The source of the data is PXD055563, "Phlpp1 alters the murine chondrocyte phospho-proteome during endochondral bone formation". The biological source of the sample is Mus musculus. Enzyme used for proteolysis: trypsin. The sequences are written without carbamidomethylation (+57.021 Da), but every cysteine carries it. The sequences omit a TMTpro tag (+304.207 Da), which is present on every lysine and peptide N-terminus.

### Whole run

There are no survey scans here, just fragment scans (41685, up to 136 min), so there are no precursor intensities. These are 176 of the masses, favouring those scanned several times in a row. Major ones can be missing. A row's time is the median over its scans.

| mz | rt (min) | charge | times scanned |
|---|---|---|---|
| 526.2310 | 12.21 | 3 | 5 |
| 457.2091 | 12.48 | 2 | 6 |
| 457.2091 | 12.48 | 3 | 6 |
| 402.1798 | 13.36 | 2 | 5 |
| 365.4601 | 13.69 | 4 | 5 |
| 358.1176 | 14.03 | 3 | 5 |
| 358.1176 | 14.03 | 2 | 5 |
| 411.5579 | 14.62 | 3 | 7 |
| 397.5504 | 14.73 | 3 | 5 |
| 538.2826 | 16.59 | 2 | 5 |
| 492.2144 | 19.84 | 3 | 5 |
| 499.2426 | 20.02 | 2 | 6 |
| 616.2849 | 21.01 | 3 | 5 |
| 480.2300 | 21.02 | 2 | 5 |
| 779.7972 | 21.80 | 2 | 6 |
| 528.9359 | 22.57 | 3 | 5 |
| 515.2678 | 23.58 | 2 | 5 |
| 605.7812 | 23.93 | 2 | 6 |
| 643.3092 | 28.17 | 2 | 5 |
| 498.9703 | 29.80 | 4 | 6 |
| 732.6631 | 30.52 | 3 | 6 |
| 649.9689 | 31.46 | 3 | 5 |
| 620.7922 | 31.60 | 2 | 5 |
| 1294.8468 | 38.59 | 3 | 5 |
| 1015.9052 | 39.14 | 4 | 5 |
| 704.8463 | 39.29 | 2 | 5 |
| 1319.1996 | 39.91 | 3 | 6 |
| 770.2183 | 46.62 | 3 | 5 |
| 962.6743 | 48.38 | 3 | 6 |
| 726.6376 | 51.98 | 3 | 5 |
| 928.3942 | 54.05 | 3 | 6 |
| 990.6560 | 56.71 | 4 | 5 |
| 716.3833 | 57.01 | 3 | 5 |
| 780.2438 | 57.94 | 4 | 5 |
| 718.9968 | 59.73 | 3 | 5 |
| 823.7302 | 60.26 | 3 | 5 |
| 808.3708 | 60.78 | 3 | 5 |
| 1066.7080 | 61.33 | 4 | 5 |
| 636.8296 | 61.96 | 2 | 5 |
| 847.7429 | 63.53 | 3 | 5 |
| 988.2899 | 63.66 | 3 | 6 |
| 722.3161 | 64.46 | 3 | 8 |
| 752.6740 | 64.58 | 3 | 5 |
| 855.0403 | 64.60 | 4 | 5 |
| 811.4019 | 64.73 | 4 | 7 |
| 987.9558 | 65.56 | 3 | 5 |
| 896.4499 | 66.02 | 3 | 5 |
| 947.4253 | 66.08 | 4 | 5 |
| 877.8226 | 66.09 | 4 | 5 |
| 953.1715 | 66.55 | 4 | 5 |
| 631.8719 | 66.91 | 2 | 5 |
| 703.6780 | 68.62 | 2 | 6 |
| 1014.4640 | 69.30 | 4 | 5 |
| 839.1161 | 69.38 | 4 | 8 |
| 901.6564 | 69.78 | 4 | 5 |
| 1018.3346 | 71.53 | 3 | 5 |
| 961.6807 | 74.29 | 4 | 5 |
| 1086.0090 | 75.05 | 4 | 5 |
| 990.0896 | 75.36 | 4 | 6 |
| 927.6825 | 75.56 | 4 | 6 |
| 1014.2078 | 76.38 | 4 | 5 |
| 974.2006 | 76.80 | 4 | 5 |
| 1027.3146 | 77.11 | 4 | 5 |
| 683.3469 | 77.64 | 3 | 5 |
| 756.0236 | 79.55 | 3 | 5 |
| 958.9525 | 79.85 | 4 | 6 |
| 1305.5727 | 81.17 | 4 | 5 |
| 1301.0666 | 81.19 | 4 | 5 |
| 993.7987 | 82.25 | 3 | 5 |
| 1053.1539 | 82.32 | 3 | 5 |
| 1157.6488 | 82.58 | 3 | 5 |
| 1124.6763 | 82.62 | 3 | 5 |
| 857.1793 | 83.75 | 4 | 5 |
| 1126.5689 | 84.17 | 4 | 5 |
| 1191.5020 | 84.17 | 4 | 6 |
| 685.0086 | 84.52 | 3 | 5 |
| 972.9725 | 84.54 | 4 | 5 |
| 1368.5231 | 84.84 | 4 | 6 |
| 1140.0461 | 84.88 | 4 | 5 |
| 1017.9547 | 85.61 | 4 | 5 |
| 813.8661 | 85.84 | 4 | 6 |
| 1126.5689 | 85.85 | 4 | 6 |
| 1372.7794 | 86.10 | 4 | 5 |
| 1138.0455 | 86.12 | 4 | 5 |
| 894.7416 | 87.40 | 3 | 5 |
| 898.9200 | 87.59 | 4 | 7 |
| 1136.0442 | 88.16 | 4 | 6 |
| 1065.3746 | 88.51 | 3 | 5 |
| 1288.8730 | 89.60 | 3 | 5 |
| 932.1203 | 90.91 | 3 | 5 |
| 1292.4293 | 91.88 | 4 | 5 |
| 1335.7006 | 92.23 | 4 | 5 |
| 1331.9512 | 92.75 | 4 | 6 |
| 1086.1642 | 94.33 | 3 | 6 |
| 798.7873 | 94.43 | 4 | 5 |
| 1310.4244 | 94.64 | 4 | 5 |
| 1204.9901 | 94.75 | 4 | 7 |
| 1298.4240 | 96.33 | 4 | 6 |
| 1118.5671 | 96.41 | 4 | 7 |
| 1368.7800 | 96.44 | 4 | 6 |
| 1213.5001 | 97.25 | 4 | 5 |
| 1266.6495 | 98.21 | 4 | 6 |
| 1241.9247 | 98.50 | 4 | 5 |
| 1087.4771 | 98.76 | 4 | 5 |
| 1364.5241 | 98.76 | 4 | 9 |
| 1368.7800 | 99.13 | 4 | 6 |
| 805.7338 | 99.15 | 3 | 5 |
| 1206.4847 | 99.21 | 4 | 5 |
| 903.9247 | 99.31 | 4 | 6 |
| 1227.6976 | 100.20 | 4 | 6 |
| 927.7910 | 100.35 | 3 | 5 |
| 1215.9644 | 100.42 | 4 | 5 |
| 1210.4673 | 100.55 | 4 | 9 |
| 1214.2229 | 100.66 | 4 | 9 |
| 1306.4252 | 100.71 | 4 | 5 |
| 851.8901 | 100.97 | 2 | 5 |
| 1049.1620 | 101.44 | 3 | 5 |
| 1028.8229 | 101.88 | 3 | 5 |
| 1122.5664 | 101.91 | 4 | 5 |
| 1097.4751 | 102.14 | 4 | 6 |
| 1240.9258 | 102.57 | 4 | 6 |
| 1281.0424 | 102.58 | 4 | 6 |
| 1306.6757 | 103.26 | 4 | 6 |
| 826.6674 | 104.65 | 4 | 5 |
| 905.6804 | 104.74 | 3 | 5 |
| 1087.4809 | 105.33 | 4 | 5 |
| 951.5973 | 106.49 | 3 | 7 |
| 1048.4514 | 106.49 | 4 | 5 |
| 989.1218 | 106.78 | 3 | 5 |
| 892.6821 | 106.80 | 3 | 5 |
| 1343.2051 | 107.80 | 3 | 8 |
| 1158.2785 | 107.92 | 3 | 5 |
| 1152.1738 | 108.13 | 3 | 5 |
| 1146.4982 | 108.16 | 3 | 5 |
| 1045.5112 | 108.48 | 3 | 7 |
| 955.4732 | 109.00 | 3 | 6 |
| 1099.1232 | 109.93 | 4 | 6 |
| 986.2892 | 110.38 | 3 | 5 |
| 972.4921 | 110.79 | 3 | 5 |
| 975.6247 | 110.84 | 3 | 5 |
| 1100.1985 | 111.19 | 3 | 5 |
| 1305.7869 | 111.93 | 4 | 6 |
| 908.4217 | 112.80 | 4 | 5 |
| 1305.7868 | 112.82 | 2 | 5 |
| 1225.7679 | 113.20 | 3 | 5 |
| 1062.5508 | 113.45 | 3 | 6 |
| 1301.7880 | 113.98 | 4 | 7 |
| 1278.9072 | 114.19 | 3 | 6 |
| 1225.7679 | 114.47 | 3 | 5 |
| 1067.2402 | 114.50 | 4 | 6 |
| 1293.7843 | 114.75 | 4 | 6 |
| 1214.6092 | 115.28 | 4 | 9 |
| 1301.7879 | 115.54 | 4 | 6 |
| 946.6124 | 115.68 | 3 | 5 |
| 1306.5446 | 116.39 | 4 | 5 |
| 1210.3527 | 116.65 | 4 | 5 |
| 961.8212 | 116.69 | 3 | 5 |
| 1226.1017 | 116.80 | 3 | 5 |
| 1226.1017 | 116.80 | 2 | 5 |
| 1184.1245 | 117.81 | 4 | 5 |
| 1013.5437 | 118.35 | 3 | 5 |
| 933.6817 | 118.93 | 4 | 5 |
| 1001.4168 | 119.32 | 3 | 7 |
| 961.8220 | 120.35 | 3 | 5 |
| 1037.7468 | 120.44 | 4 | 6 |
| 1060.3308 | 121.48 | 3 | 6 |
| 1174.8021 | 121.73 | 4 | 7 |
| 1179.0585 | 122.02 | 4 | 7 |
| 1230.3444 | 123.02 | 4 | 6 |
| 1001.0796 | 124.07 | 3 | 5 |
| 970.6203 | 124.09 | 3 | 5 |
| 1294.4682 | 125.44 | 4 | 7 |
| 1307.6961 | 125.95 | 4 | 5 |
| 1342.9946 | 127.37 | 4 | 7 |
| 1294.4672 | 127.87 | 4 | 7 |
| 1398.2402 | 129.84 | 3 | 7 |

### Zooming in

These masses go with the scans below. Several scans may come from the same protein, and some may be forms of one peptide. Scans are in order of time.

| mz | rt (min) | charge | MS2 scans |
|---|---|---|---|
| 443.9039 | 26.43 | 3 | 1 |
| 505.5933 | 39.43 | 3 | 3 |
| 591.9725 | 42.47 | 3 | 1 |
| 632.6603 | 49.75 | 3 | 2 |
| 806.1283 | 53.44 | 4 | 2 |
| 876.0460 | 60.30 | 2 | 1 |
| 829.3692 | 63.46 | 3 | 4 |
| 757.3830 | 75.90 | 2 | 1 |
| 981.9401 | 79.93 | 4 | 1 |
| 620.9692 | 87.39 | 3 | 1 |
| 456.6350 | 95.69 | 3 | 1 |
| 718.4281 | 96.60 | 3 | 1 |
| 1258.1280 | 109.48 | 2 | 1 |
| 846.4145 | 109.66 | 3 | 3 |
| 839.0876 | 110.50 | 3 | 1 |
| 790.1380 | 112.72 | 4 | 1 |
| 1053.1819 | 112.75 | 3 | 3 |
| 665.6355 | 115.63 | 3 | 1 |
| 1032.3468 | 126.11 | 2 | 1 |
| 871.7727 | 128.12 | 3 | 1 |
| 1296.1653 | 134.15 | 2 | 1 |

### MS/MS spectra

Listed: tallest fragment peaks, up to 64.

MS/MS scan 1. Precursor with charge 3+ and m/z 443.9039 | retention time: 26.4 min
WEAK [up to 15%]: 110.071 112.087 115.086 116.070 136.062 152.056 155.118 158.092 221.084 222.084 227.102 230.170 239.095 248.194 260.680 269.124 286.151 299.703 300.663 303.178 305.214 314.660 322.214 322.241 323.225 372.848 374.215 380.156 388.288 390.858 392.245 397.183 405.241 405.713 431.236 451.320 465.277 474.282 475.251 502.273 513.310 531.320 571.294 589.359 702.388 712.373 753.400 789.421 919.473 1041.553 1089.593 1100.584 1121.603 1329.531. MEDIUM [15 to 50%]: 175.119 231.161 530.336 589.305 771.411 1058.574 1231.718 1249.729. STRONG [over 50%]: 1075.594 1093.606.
Proposed peptides: {"RS[Phospho]ISAQQR": "99%"}
Protein: Rho guanine nucleotide exchange factor 40 (Arhgef40, Q3UPH7)
What each peak is:
  175.119 y1
  303.178 y2
  431.236 y3
  502.273 y4
  589.305 y5
  702.388 y6
  231.161 b1++
  314.660 b2++
  158.092 y1-NH3
  286.151 y2-NH3
  571.294 y5-H2O
  771.411 y7-H3PO4
  530.336 b2-H3PO4
  322.214 b3-H3PO4++
  405.713 b4-H2O++
  465.277 b6-H3PO4++
  112.087 imm. R-NH3
  305.214 intact tag

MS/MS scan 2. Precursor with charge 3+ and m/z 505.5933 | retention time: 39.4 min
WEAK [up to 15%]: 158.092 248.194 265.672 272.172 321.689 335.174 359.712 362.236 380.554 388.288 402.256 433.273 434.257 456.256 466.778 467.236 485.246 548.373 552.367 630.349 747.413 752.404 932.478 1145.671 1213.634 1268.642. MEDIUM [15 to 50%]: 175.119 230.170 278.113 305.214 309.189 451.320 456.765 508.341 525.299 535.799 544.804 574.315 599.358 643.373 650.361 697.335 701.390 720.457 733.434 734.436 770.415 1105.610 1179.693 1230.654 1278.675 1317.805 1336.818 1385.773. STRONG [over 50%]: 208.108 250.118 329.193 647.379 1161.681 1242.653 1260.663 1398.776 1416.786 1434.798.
Proposed peptides: {"RADALTSS[Phospho]PGR": "85%", "RADALTS[Phospho]SPGR": "15%"}
Protein: DNA replication licensing factor MCM2 (Mcm2, P97310)
What each peak is under the best match:
  175.119 y1
  329.193 y3
  647.379 b3
  359.712 b4++
  466.778 b6++
  158.092 y1-NH3
  485.246 y5-H3PO4
  770.415 y8-H3PO4
  630.349 b3-NH3
  701.390 b4-NH3
  544.804 b8-H3PO4++
  305.214 intact tag

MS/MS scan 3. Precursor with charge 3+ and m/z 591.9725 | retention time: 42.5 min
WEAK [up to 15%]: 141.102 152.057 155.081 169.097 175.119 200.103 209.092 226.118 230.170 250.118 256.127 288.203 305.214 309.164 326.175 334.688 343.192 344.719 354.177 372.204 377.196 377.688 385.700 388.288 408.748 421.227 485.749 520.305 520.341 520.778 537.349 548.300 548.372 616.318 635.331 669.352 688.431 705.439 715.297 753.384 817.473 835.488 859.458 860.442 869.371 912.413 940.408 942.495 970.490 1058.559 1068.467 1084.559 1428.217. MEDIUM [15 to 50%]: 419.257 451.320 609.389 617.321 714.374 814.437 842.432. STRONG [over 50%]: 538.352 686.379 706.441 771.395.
Proposed peptides: {"NES[Phospho]PGAQPASK": "99%"}
Protein: Regulator of G-protein signaling 3 (Rgs3, Q9DC04)
What each peak is:
  451.320 y1
  538.352 y2
  609.389 y3
  706.441 y4
  419.257 b1
  548.300 b2
  715.297 b3
  869.371 b5
  940.408 b6
  1068.467 b7
  520.341 y2-H2O
  688.431 y4-H2O
  344.719 y4-H2O++
  817.473 y5-NH3
  408.748 y5-H2O++
  617.321 b3-H3PO4
  714.374 b4-H3PO4
  771.395 b5-H3PO4
  842.432 b6-H3PO4
  970.490 b7-H3PO4
  520.305 a2
  912.413 a6
  141.102 internal PA-CO
  155.081 internal PG
  169.097 internal PA
  200.103 internal AQ
  226.118 internal QP
  256.127 internal PAS
  354.177 internal PGAQ
  305.214 intact tag

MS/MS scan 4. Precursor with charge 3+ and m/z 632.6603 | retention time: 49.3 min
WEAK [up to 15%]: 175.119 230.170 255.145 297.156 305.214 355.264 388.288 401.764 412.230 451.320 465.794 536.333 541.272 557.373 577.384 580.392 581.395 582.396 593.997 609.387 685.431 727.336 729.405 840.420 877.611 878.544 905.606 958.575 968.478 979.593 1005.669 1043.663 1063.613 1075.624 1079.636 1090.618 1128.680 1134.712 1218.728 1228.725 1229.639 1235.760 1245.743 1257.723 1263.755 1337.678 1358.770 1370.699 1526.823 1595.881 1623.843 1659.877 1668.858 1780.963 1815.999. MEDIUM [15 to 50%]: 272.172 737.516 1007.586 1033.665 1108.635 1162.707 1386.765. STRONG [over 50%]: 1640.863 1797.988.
Proposed peptides: {"RIQQQLGEEAS[Phospho]PR": "99%"}
Protein: Rho guanine nucleotide exchange factor 40 (Arhgef40, Q3UPH7)
What each peak is:
  175.119 y1
  272.172 y2
  958.575 b5
  536.333 b6++
  1128.680 b7
  1257.723 b8
  1386.765 b9
  729.405 b10++
  255.145 y2-NH3
  412.230 y4-H3PO4
  541.272 y5-H3PO4
  727.336 y7-H3PO4
  840.420 y8-H3PO4
  968.478 y9-H3PO4
  1337.678 y12-H3PO4
  557.373 b2-NH3
  685.431 b3-NH3
  1526.823 b11-H3PO4
  1358.770 a9
  305.214 intact tag

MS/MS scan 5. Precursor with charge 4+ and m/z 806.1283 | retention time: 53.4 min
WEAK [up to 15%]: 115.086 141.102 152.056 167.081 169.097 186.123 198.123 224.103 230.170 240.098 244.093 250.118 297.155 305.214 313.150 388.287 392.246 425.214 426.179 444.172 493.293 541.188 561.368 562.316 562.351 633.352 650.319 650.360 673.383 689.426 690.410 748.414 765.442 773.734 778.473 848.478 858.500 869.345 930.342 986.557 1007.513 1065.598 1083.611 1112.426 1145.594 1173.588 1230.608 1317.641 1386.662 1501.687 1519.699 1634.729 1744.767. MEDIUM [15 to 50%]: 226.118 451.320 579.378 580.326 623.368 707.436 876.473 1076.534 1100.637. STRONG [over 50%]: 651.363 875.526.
Proposed peptides: unidentified

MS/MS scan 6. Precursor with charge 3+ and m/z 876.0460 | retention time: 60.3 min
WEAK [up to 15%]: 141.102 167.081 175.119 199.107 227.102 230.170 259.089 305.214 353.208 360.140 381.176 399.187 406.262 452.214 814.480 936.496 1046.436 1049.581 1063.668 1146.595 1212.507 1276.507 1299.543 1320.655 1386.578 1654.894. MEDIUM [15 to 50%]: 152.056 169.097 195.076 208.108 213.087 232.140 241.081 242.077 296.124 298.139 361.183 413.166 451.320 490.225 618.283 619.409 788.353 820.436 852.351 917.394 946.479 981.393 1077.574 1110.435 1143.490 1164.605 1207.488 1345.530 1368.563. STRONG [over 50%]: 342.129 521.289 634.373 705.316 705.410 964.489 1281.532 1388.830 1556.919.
Proposed peptides: {"TDLAN[Deamidated]GS[Phospho]LSSSPEEM[Oxidation]SGAEEGR with an M+1 precursor": "90%"}
Protein: DDB1- and CUL4-associated factor 8 (Dcaf8, Q8N7N5)
What each peak is:
  175.119 y1
  232.140 y2
  361.183 y3
  490.225 y4
  618.283 y6
  705.316 y7
  852.351 y8
  981.393 y9
  1110.435 y10
  1207.488 y11
  406.262 b1
  521.289 b2
  634.373 b3
  705.410 b4
  820.436 b5
  788.353 y8-CH4SO
  917.394 y9-CH4SO
  1046.436 y10-CH4SO
  1143.490 y11-CH4SO
  1276.507 y12-H2O
  946.479 b7-H3PO4
  1146.595 b9-H3PO4
  1320.655 b11-H3PO4
  305.214 intact tag

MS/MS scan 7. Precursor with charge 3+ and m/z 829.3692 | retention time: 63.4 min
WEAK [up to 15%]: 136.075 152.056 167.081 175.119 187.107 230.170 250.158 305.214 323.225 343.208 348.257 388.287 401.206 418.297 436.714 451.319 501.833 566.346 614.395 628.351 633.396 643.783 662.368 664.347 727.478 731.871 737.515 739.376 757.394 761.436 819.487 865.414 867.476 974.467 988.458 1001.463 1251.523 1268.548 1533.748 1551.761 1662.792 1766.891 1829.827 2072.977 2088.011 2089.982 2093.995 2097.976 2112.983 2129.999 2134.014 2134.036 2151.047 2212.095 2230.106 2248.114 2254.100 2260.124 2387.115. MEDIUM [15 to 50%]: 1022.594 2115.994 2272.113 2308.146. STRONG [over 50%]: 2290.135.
Proposed peptides: {"RGLLYDS[Phospho]S[Phospho]EEDEERPAR": "70%", "RGLLY[Phospho]DS[Phospho]SEEDEERPAR": "15%", "RGLLY[Phospho]DSS[Phospho]EEDEERPAR": "10%"}
Protein: DNA replication licensing factor MCM2 (Mcm2, P97310)
What each peak is under the best match:
  175.119 y1
  343.208 y3
  250.158 y4++
  628.351 y5
  757.394 y6
  436.714 y7++
  1001.463 y8
  1022.594 b6
  614.395 b3-NH3
  727.478 b4-NH3
  136.075 imm. Y
  305.214 intact tag

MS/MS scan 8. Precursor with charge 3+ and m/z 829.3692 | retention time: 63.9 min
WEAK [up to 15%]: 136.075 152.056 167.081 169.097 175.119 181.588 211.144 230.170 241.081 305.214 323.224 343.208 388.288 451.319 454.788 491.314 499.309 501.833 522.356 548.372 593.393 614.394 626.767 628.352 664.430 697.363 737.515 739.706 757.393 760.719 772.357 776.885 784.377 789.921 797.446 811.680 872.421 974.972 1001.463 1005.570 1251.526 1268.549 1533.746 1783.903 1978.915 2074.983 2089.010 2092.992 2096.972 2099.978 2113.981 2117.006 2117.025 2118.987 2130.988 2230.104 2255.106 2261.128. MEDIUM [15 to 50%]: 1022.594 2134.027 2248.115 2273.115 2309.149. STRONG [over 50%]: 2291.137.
Proposed peptides: {"RGLLYDS[Phospho]S[Phospho]EEDEERPAR": "90%"}
Protein: DNA replication licensing factor MCM2 (Mcm2, P97310)
What each peak is:
  175.119 y1
  343.208 y3
  499.309 y4
  628.352 y5
  757.393 y6
  872.421 y7
  1001.463 y8
  1022.594 b6
  614.394 b3-NH3
  1005.570 b6-NH3
  136.075 imm. Y
  305.214 intact tag

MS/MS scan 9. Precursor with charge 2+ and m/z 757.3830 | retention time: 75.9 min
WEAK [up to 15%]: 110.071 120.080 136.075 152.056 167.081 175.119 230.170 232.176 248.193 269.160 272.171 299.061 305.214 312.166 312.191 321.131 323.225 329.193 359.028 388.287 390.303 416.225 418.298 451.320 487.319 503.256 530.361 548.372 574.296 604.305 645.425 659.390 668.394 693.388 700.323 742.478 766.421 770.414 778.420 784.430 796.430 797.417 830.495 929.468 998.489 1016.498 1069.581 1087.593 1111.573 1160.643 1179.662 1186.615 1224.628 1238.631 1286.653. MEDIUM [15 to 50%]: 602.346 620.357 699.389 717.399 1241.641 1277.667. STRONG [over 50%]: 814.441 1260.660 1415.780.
Proposed peptides: {"IS[Phospho]DPLTSSPGR": "99%"}
Protein: DNA replication licensing factor MCM2 (Mcm2, P97310)
What each peak is:
  175.119 y1
  329.193 y3
  416.225 y4
  503.256 y5
  604.305 y6
  814.441 y8
  929.468 y9
  418.298 b1
  700.323 b3
  312.166 y3-NH3
  796.430 y8-H2O
  797.417 y8-NH3
  998.489 y10-H3PO4
  487.319 b2-H3PO4
  602.346 b3-H3PO4
  1087.593 b8-H3PO4
  390.303 a1
  312.191 internal PLT
  305.214 intact tag

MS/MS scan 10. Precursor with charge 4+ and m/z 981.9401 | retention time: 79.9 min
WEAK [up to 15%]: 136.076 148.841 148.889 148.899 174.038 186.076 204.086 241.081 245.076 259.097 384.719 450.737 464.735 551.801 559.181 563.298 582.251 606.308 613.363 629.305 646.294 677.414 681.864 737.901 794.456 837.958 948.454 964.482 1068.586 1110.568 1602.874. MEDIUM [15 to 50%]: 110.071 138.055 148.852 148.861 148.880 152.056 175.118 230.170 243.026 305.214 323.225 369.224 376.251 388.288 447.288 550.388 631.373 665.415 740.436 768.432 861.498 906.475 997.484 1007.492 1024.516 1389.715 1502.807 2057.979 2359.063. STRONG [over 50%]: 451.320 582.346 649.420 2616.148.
Proposed peptides: {"AAPSHCSLT[Phospho]PCGEDYEEEGLELAPETDGRPPR": "70%", "AAPSHCS[Phospho]LTPCGEDYEEEGLELAPETDGRPPR": "20%"}
Protein: Rho guanine nucleotide exchange factor 40 (Arhgef40, Q3UPH7)
What each peak is under the best match:
  175.118 y1
  369.224 y3
  582.346 y5
  1024.516 y9
  2057.979 y18
  2359.063 y21
  2616.148 y23
  376.251 b1
  447.288 b2
  631.373 b4
  768.432 b5
  384.719 b5++
  464.735 b6++
  1007.492 y9-NH3
  613.363 b4-H2O
  997.484 b7-H2O
  1110.568 b8-H2O
  606.308 b9-H3PO4++
  646.294 b9-H2O++
  740.436 a5
  245.076 internal ED
  559.181 internal PCGED
  110.071 imm. H
  136.076 imm. Y
  305.214 intact tag

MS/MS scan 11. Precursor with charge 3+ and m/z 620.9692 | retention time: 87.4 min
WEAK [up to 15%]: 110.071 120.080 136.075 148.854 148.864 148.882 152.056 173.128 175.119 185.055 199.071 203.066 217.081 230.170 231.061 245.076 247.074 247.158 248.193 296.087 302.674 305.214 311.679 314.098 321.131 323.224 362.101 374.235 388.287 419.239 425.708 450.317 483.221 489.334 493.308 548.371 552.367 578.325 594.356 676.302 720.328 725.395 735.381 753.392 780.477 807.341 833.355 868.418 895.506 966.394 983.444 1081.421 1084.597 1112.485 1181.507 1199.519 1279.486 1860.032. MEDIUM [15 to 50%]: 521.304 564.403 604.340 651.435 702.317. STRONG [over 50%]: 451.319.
Proposed peptides: {"S[Phospho]FTMDDESLK": "99%"}
Protein: Proline and serine-rich protein 2 (Proser2, Q8C5R2)
What each peak is:
  451.319 y1
  564.403 y2
  651.435 y3
  780.477 y4
  895.506 y5
  720.328 b3
  966.394 b5
  1081.421 b6
  521.304 b2-H3PO4
  702.317 b3-H2O
  753.392 b4-H3PO4
  833.355 b4-H2O
  868.418 b5-H3PO4
  983.444 b6-H3PO4
  1112.485 b7-H3PO4
  1199.519 b8-H3PO4
  1279.486 b8-H2O
  199.071 internal ES-H2O
  203.066 internal DD-CO
  217.081 internal ES
  231.061 internal DD
  245.076 internal DE
  247.074 internal MD
  362.101 internal MDD
  120.080 imm. F
  305.214 intact tag

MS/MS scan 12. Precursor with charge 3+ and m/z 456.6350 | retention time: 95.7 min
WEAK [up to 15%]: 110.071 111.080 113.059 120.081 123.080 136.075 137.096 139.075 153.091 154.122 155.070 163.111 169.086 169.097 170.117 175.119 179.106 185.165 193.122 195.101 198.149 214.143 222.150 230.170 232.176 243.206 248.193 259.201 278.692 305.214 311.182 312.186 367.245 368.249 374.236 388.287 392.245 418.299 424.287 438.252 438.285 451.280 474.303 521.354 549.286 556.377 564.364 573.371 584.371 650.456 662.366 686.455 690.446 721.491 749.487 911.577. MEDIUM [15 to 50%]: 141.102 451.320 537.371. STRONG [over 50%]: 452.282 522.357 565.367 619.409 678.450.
Proposed peptides: {"FILAPAK": "99%"}
Protein: Prolyl 4-hydroxylase subunit alpha-1 (P4ha1, Q60715)
What each peak is:
  451.320 y1
  522.357 y2
  619.409 y3
  690.446 y4
  452.282 b1
  565.367 b2
  678.450 b3
  749.487 b4
  424.287 a1
  537.371 a2
  650.456 a3
  721.491 a4
  141.102 internal AP-CO
  169.097 internal AP
  120.081 imm. F
  305.214 intact tag

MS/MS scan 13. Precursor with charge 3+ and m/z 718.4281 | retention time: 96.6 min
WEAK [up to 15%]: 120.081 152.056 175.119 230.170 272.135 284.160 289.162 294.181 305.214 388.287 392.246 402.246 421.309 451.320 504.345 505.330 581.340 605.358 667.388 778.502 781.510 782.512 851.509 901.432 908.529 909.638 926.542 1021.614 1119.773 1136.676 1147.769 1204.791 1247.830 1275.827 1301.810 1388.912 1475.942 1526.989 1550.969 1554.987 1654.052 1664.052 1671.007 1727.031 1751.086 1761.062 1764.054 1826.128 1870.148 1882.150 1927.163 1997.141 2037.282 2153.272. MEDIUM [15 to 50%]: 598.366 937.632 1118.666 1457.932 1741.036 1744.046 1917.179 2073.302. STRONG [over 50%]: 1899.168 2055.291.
Proposed peptides: {"SIKPLGAIS[Phospho]PVLNR": "99%"}
Protein: PDZ domain-containing protein 8 (Pdzd8, B9EJ80)
What each peak is:
  175.119 y1
  289.162 y2
  402.246 y3
  598.366 y5
  392.246 b1
  505.330 b2
  937.632 b3
  1147.769 b5
  1204.791 b6
  1275.827 b7
  1388.912 b8
  272.135 y2-NH3
  581.340 y5-NH3
  667.388 y6-H3PO4
  851.509 y8-H3PO4
  908.529 y9-H3PO4
  1021.614 y10-H3PO4
  1118.666 y11-H3PO4
  1550.969 y12-H3PO4
  1664.052 y13-H3PO4
  1457.932 b9-H3PO4
  1554.987 b10-H3PO4
  1654.052 b11-H3PO4
  909.638 a3
  1119.773 a5
  1247.830 a7
  2153.272 precursor
  305.214 intact tag

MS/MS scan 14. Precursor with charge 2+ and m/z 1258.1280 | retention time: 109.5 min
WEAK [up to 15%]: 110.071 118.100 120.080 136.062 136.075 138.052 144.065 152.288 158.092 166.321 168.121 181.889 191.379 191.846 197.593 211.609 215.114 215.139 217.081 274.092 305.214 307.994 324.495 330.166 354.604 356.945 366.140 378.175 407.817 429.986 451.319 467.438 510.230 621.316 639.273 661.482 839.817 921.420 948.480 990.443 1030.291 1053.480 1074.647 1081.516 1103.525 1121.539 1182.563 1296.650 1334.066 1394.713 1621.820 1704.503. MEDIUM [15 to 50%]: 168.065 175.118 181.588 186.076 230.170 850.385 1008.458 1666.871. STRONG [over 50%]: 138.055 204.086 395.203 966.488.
Proposed peptides: {"GGSDNDASLVITDLTLEDYGR": "99%"}
Protein: Hyaluronan and proteoglycan link protein 1 (Hapln1, Q9QUP5)
What each peak is:
  175.118 y1
  395.203 y3
  510.230 y4
  639.273 y5
  966.488 y8
  1081.516 y9
  1182.563 y10
  1394.713 y12
  621.316 b4
  850.385 b6
  921.420 b7
  1008.458 b8
  1121.539 b9
  158.092 y1-NH3
  215.114 y2-NH3
  378.175 y3-NH3
  948.480 y8-H2O
  990.443 b8-H2O
  1103.525 b9-H2O
  215.139 internal IT
  217.081 internal TD
  330.166 internal ITD
  136.075 imm. Y
  305.214 intact tag

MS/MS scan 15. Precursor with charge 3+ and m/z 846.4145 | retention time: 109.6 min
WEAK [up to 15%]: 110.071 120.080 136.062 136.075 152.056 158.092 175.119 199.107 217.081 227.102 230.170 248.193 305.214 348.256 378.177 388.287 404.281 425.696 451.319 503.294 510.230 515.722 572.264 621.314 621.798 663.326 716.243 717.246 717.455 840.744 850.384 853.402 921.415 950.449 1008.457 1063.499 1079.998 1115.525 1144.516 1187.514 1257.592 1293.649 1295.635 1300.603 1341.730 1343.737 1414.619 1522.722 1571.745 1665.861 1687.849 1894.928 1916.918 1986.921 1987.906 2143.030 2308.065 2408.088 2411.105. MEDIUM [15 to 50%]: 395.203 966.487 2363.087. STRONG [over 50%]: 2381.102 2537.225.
Proposed peptides: {"GGSDNDASLVITDLTLEDYGR, carrying a sodium ion in place of a proton (+21.982 Da) at an undetermined site": "40%"}
Protein: Hyaluronan and proteoglycan link protein 1 (Hapln1, Q9QUP5), if the peptide is right
What each peak is:
  175.119 y1
  395.203 y3
  510.230 y4
  853.402 y7
  966.487 y8
  1687.849 y15
  1916.918 y17
  621.314 b4
  850.384 b6
  921.415 b7
  1008.457 b8
  1571.745 b13
  2143.030 b18
  158.092 y1-NH3
  378.177 y3-NH3
  1187.514 y10-NH3
  1300.603 y11-NH3
  950.449 y17-NH3++
  1079.998 y20-NH3++
  840.744 precursor-NH3+++
  2537.225 precursor
  136.075 imm. Y
  305.214 intact tag

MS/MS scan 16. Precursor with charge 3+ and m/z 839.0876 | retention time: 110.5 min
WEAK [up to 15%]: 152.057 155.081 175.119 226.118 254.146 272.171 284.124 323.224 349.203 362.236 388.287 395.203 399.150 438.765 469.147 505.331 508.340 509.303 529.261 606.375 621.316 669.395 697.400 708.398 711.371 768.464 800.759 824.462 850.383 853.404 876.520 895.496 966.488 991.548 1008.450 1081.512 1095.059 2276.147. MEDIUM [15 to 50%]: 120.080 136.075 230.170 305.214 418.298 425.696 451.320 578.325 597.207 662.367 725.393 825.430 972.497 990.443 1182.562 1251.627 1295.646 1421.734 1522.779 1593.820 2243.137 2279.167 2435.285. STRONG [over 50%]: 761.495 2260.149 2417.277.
The same neutral mass as scan 14, in a different charge state. Recurring here: that scan's b4, b6, b8, y1, y3, y8, y9 and y10.
Proposed peptides: {"GGSDNDASLVITDLTLEDYGR": "99%"}
Protein: Hyaluronan and proteoglycan link protein 1 (Hapln1, Q9QUP5)
What each peak is:
  175.119 y1
  395.203 y3
  853.404 y7
  966.488 y8
  1081.512 y9
  1182.562 y10
  1295.646 y11
  362.236 b1
  621.316 b4
  850.383 b6
  1008.450 b8
  990.443 b8-H2O
  136.075 imm. Y
  305.214 intact tag

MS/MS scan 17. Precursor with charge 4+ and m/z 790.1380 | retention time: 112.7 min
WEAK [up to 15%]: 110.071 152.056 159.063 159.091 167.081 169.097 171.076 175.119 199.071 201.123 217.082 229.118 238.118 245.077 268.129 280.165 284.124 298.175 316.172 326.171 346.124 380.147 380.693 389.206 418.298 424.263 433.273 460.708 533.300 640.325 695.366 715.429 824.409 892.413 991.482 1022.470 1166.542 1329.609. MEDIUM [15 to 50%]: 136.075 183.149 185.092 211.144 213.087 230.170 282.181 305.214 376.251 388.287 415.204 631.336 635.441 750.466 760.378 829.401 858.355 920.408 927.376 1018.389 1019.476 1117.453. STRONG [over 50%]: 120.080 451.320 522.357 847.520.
Proposed peptides: {"AGS[Phospho]EECVFYTDEVASPLAPDLAK": "99%"}
Protein: Protein MTSS 2 (Mtss2, Q6P9S0)
What each peak is:
  451.320 y1
  522.357 y2
  635.441 y3
  750.466 y4
  847.520 y5
  424.263 y5++
  640.325 y20++++
  376.251 b1
  433.273 b2
  858.355 b5
  1018.389 b6
  1117.453 b7
  631.336 b4-H3PO4
  760.378 b5-H3PO4
  920.408 b6-H3PO4
  1019.476 b7-H3PO4
  1166.542 b8-H3PO4
  1329.609 b9-H3PO4
  167.081 internal SP-H2O
  169.097 internal AP
  183.149 internal PL-CO
  185.092 internal SP
  199.071 internal TD-H2O
  201.123 internal EV-CO
  211.144 internal PL
  213.087 internal PD
  217.082 internal TD
  229.118 internal EV
  245.077 internal DE
  280.165 internal SPL-H2O
  282.181 internal PLA
  284.124 internal APD
  298.175 internal SPL
  326.171 internal PDL
  346.124 internal TDE
  380.147 internal YTD
  120.080 imm. F
  136.075 imm. Y
  305.214 intact tag

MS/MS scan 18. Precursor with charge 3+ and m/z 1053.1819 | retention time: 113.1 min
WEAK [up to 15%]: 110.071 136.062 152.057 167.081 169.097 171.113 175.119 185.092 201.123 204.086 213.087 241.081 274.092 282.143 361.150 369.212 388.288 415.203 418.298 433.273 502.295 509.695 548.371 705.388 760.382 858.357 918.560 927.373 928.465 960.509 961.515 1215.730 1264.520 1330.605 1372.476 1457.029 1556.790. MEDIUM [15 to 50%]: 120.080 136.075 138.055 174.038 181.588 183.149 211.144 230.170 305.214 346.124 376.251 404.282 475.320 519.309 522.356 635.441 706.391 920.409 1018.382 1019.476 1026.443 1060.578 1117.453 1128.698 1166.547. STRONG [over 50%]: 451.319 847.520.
The same neutral mass as scan 17, in a different charge state and at about the same time. The peaks in common include that scan's b2, b5, b6, b7, y1, y2, y3 and y5.
Proposed peptides: {"AGS[Phospho]EECVFYTDEVASPLAPDLAK": "99%"}
Protein: Protein MTSS 2 (Mtss2, Q6P9S0)
What each peak is:
  451.319 y1
  522.356 y2
  635.441 y3
  847.520 y5
  918.560 y6
  1128.698 y8
  1215.730 y9
  376.251 b1
  433.273 b2
  858.357 b5
  1018.382 b6
  1117.453 b7
  1264.520 b8
  502.295 b3-H3PO4
  760.382 b5-H3PO4
  920.409 b6-H3PO4
  1019.476 b7-H3PO4
  1166.547 b8-H3PO4
  167.081 internal SP-H2O
  169.097 internal AP
  171.113 internal VA
  183.149 internal PL-CO
  185.092 internal SP
  211.144 internal PL
  213.087 internal PD
  346.124 internal TDE
  369.212 internal ASPL
  120.080 imm. F
  136.075 imm. Y
  305.214 intact tag

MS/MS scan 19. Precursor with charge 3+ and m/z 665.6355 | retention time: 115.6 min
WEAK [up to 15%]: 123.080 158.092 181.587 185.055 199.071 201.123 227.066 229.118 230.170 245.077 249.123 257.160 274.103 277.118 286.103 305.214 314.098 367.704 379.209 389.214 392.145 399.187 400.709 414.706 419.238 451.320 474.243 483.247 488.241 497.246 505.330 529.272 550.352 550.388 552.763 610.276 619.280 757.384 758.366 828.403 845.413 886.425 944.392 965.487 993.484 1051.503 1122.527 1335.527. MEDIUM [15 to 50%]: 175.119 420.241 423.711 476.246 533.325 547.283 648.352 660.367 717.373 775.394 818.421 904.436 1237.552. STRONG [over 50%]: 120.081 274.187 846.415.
Proposed peptides: {"DLDS[Phospho]EFEDLASDVR": "99%"}
Protein: PDZ domain-containing protein 8 (Pdzd8, B9EJ80)
What each peak is:
  175.119 y1
  274.187 y2
  389.214 y3
  476.246 y4
  547.283 y5
  660.367 y6
  775.394 y7
  904.436 y8
  1051.503 y9
  420.241 b1
  533.325 b2
  648.352 b3
  944.392 b5
  1335.527 b8
  158.092 y1-NH3
  257.160 y2-NH3
  529.272 y5-H2O
  757.384 y7-H2O
  758.366 y7-NH3
  886.425 y8-H2O
  717.373 b4-H3PO4
  846.415 b5-H3PO4
  993.484 b6-H3PO4
  1122.527 b7-H3PO4
  1237.552 b8-H3PO4
  505.330 a2
  201.123 internal LD-CO
  227.066 internal ED-H2O
  229.118 internal LD
  245.077 internal ED
  249.123 internal EF-CO
  274.103 internal ASD
  277.118 internal EF
  392.145 internal FED
  120.081 imm. F
  305.214 intact tag

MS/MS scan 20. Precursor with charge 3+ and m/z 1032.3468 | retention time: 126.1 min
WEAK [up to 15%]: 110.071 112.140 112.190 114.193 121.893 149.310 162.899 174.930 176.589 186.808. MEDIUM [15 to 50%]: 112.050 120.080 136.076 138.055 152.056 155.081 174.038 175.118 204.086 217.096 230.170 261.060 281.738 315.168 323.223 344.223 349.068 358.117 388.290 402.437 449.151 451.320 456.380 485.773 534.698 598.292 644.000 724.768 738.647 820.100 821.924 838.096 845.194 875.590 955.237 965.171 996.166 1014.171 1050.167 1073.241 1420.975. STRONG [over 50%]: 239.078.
Proposed peptides: no peptide assigned

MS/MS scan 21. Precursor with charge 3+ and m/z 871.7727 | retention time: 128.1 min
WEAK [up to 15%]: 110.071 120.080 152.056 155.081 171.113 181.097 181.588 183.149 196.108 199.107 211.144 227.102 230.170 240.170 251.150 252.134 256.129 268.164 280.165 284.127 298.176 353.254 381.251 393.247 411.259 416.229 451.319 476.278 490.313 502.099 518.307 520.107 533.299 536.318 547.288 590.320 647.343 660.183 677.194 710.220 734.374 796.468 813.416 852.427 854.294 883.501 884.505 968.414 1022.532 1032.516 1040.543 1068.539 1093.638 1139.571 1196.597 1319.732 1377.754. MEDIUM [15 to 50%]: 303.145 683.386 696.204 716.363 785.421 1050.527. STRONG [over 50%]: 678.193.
Proposed peptides: {"GGGGGGS[Phospho]PGPTAGPEPLSLPGILHF": "90%", "GGGGGGSPGPT[Phospho]AGPEPLSLPGILHF": "5%"}
Protein: Striatin-4 (Strn4, P58404)
What each peak is under the best match:
  303.145 y2
  416.229 y3
  683.386 y6
  796.468 y7
  883.501 y8
  1093.638 y10
  1319.732 y12
  476.278 b3
  533.299 b4
  590.320 b5
  647.343 b6
  968.414 b9
  716.363 b7-H3PO4
  813.416 b8-H3PO4
  1068.539 b11-H3PO4
  1139.571 b12-H3PO4
  1196.597 b13-H3PO4
  252.134 internal PGP
  256.129 internal GPT
  268.164 internal LPG
  280.165 internal PLS-H2O
  298.176 internal PLS
  381.251 internal LPGI
  411.259 internal PLSL
  518.307 internal PGILH
  110.071 imm. H
  120.080 imm. F

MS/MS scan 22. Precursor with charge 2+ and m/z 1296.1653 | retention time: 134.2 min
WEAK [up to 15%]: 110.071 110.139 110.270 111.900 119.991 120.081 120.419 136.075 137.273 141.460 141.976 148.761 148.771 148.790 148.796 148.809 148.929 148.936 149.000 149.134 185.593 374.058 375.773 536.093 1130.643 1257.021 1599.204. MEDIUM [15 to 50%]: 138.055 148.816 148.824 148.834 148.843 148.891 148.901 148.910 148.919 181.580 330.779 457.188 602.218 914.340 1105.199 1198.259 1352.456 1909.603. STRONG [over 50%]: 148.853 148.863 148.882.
Proposed peptides: unknown

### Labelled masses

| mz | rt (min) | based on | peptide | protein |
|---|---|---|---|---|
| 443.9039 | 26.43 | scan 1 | RS[Phospho]ISAQQR | Arhgef40 |
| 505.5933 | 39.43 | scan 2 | RADALTSS[Phospho]PGR (site uncertain) | Mcm2 |
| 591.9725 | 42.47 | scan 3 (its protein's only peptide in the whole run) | NES[Phospho]PGAQPASK | Rgs3 (rests on one peptide) |
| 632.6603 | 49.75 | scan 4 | RIQQQLGEEAS[Phospho]PR | Arhgef40 |
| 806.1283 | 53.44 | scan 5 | unlabelled | - |
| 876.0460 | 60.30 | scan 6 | TDLAN[Deamidated]GS[Phospho]LSSSPEEM[Oxidation]SGAEEGR with an M+1 precursor | Dcaf8 |
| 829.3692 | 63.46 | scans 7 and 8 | RGLLYDS[Phospho]S[Phospho]EEDEERPAR | Mcm2 |
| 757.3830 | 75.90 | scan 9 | IS[Phospho]DPLTSSPGR | Mcm2 |
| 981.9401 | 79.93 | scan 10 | AAPSHCSLT[Phospho]PCGEDYEEEGLELAPETDGRPPR (site uncertain) | Arhgef40 |
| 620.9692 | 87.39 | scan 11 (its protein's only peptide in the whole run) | S[Phospho]FTMDDESLK | Proser2 (rests on one peptide) |
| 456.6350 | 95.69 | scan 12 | FILAPAK | P4ha1 |
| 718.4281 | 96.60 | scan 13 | SIKPLGAIS[Phospho]PVLNR | Pdzd8 |
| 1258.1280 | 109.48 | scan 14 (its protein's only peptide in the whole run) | GGSDNDASLVITDLTLEDYGR | Hapln1 (rests on one peptide) |
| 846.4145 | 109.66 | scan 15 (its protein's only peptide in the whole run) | GGSDNDASLVITDLTLEDYGR plus a sodium ion in place of a proton (+21.982 Da), site not determined (only a guess) | Hapln1, if the peptide is right (rests on one peptide) |
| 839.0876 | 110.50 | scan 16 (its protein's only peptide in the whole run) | GGSDNDASLVITDLTLEDYGR | Hapln1 (rests on one peptide) |
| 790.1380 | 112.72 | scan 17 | AGS[Phospho]EECVFYTDEVASPLAPDLAK | Mtss2 |
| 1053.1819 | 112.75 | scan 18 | AGS[Phospho]EECVFYTDEVASPLAPDLAK | Mtss2 |
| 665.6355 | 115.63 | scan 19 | DLDS[Phospho]EFEDLASDVR | Pdzd8 |
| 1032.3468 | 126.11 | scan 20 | unlabelled | - |
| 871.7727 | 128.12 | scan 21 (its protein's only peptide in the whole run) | GGGGGGS[Phospho]PGPTAGPEPLSLPGILHF (site uncertain) | Strn4 (rests on one peptide) |
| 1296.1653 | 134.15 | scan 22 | unlabelled | - |

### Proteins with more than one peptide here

- Scans 1, 4 and 10: 3 peptides of Rho guanine nucleotide exchange factor 40 (Arhgef40, Q3UPH7). These scans cover residues 949-961, 1000-1031 and 1079-1086 of its 1517 residues.
- Scans 2, 7, 8 and 9: 3 peptides of DNA replication licensing factor MCM2 (Mcm2, P97310). These scans cover residues 20-30, 34-44 and 133-149 of its 904 residues.
- Scans 13 and 19: 2 peptides of PDZ domain-containing protein 8 (Pdzd8, B9EJ80). These scans cover residues 487-500 and 524-537 of its 1147 residues.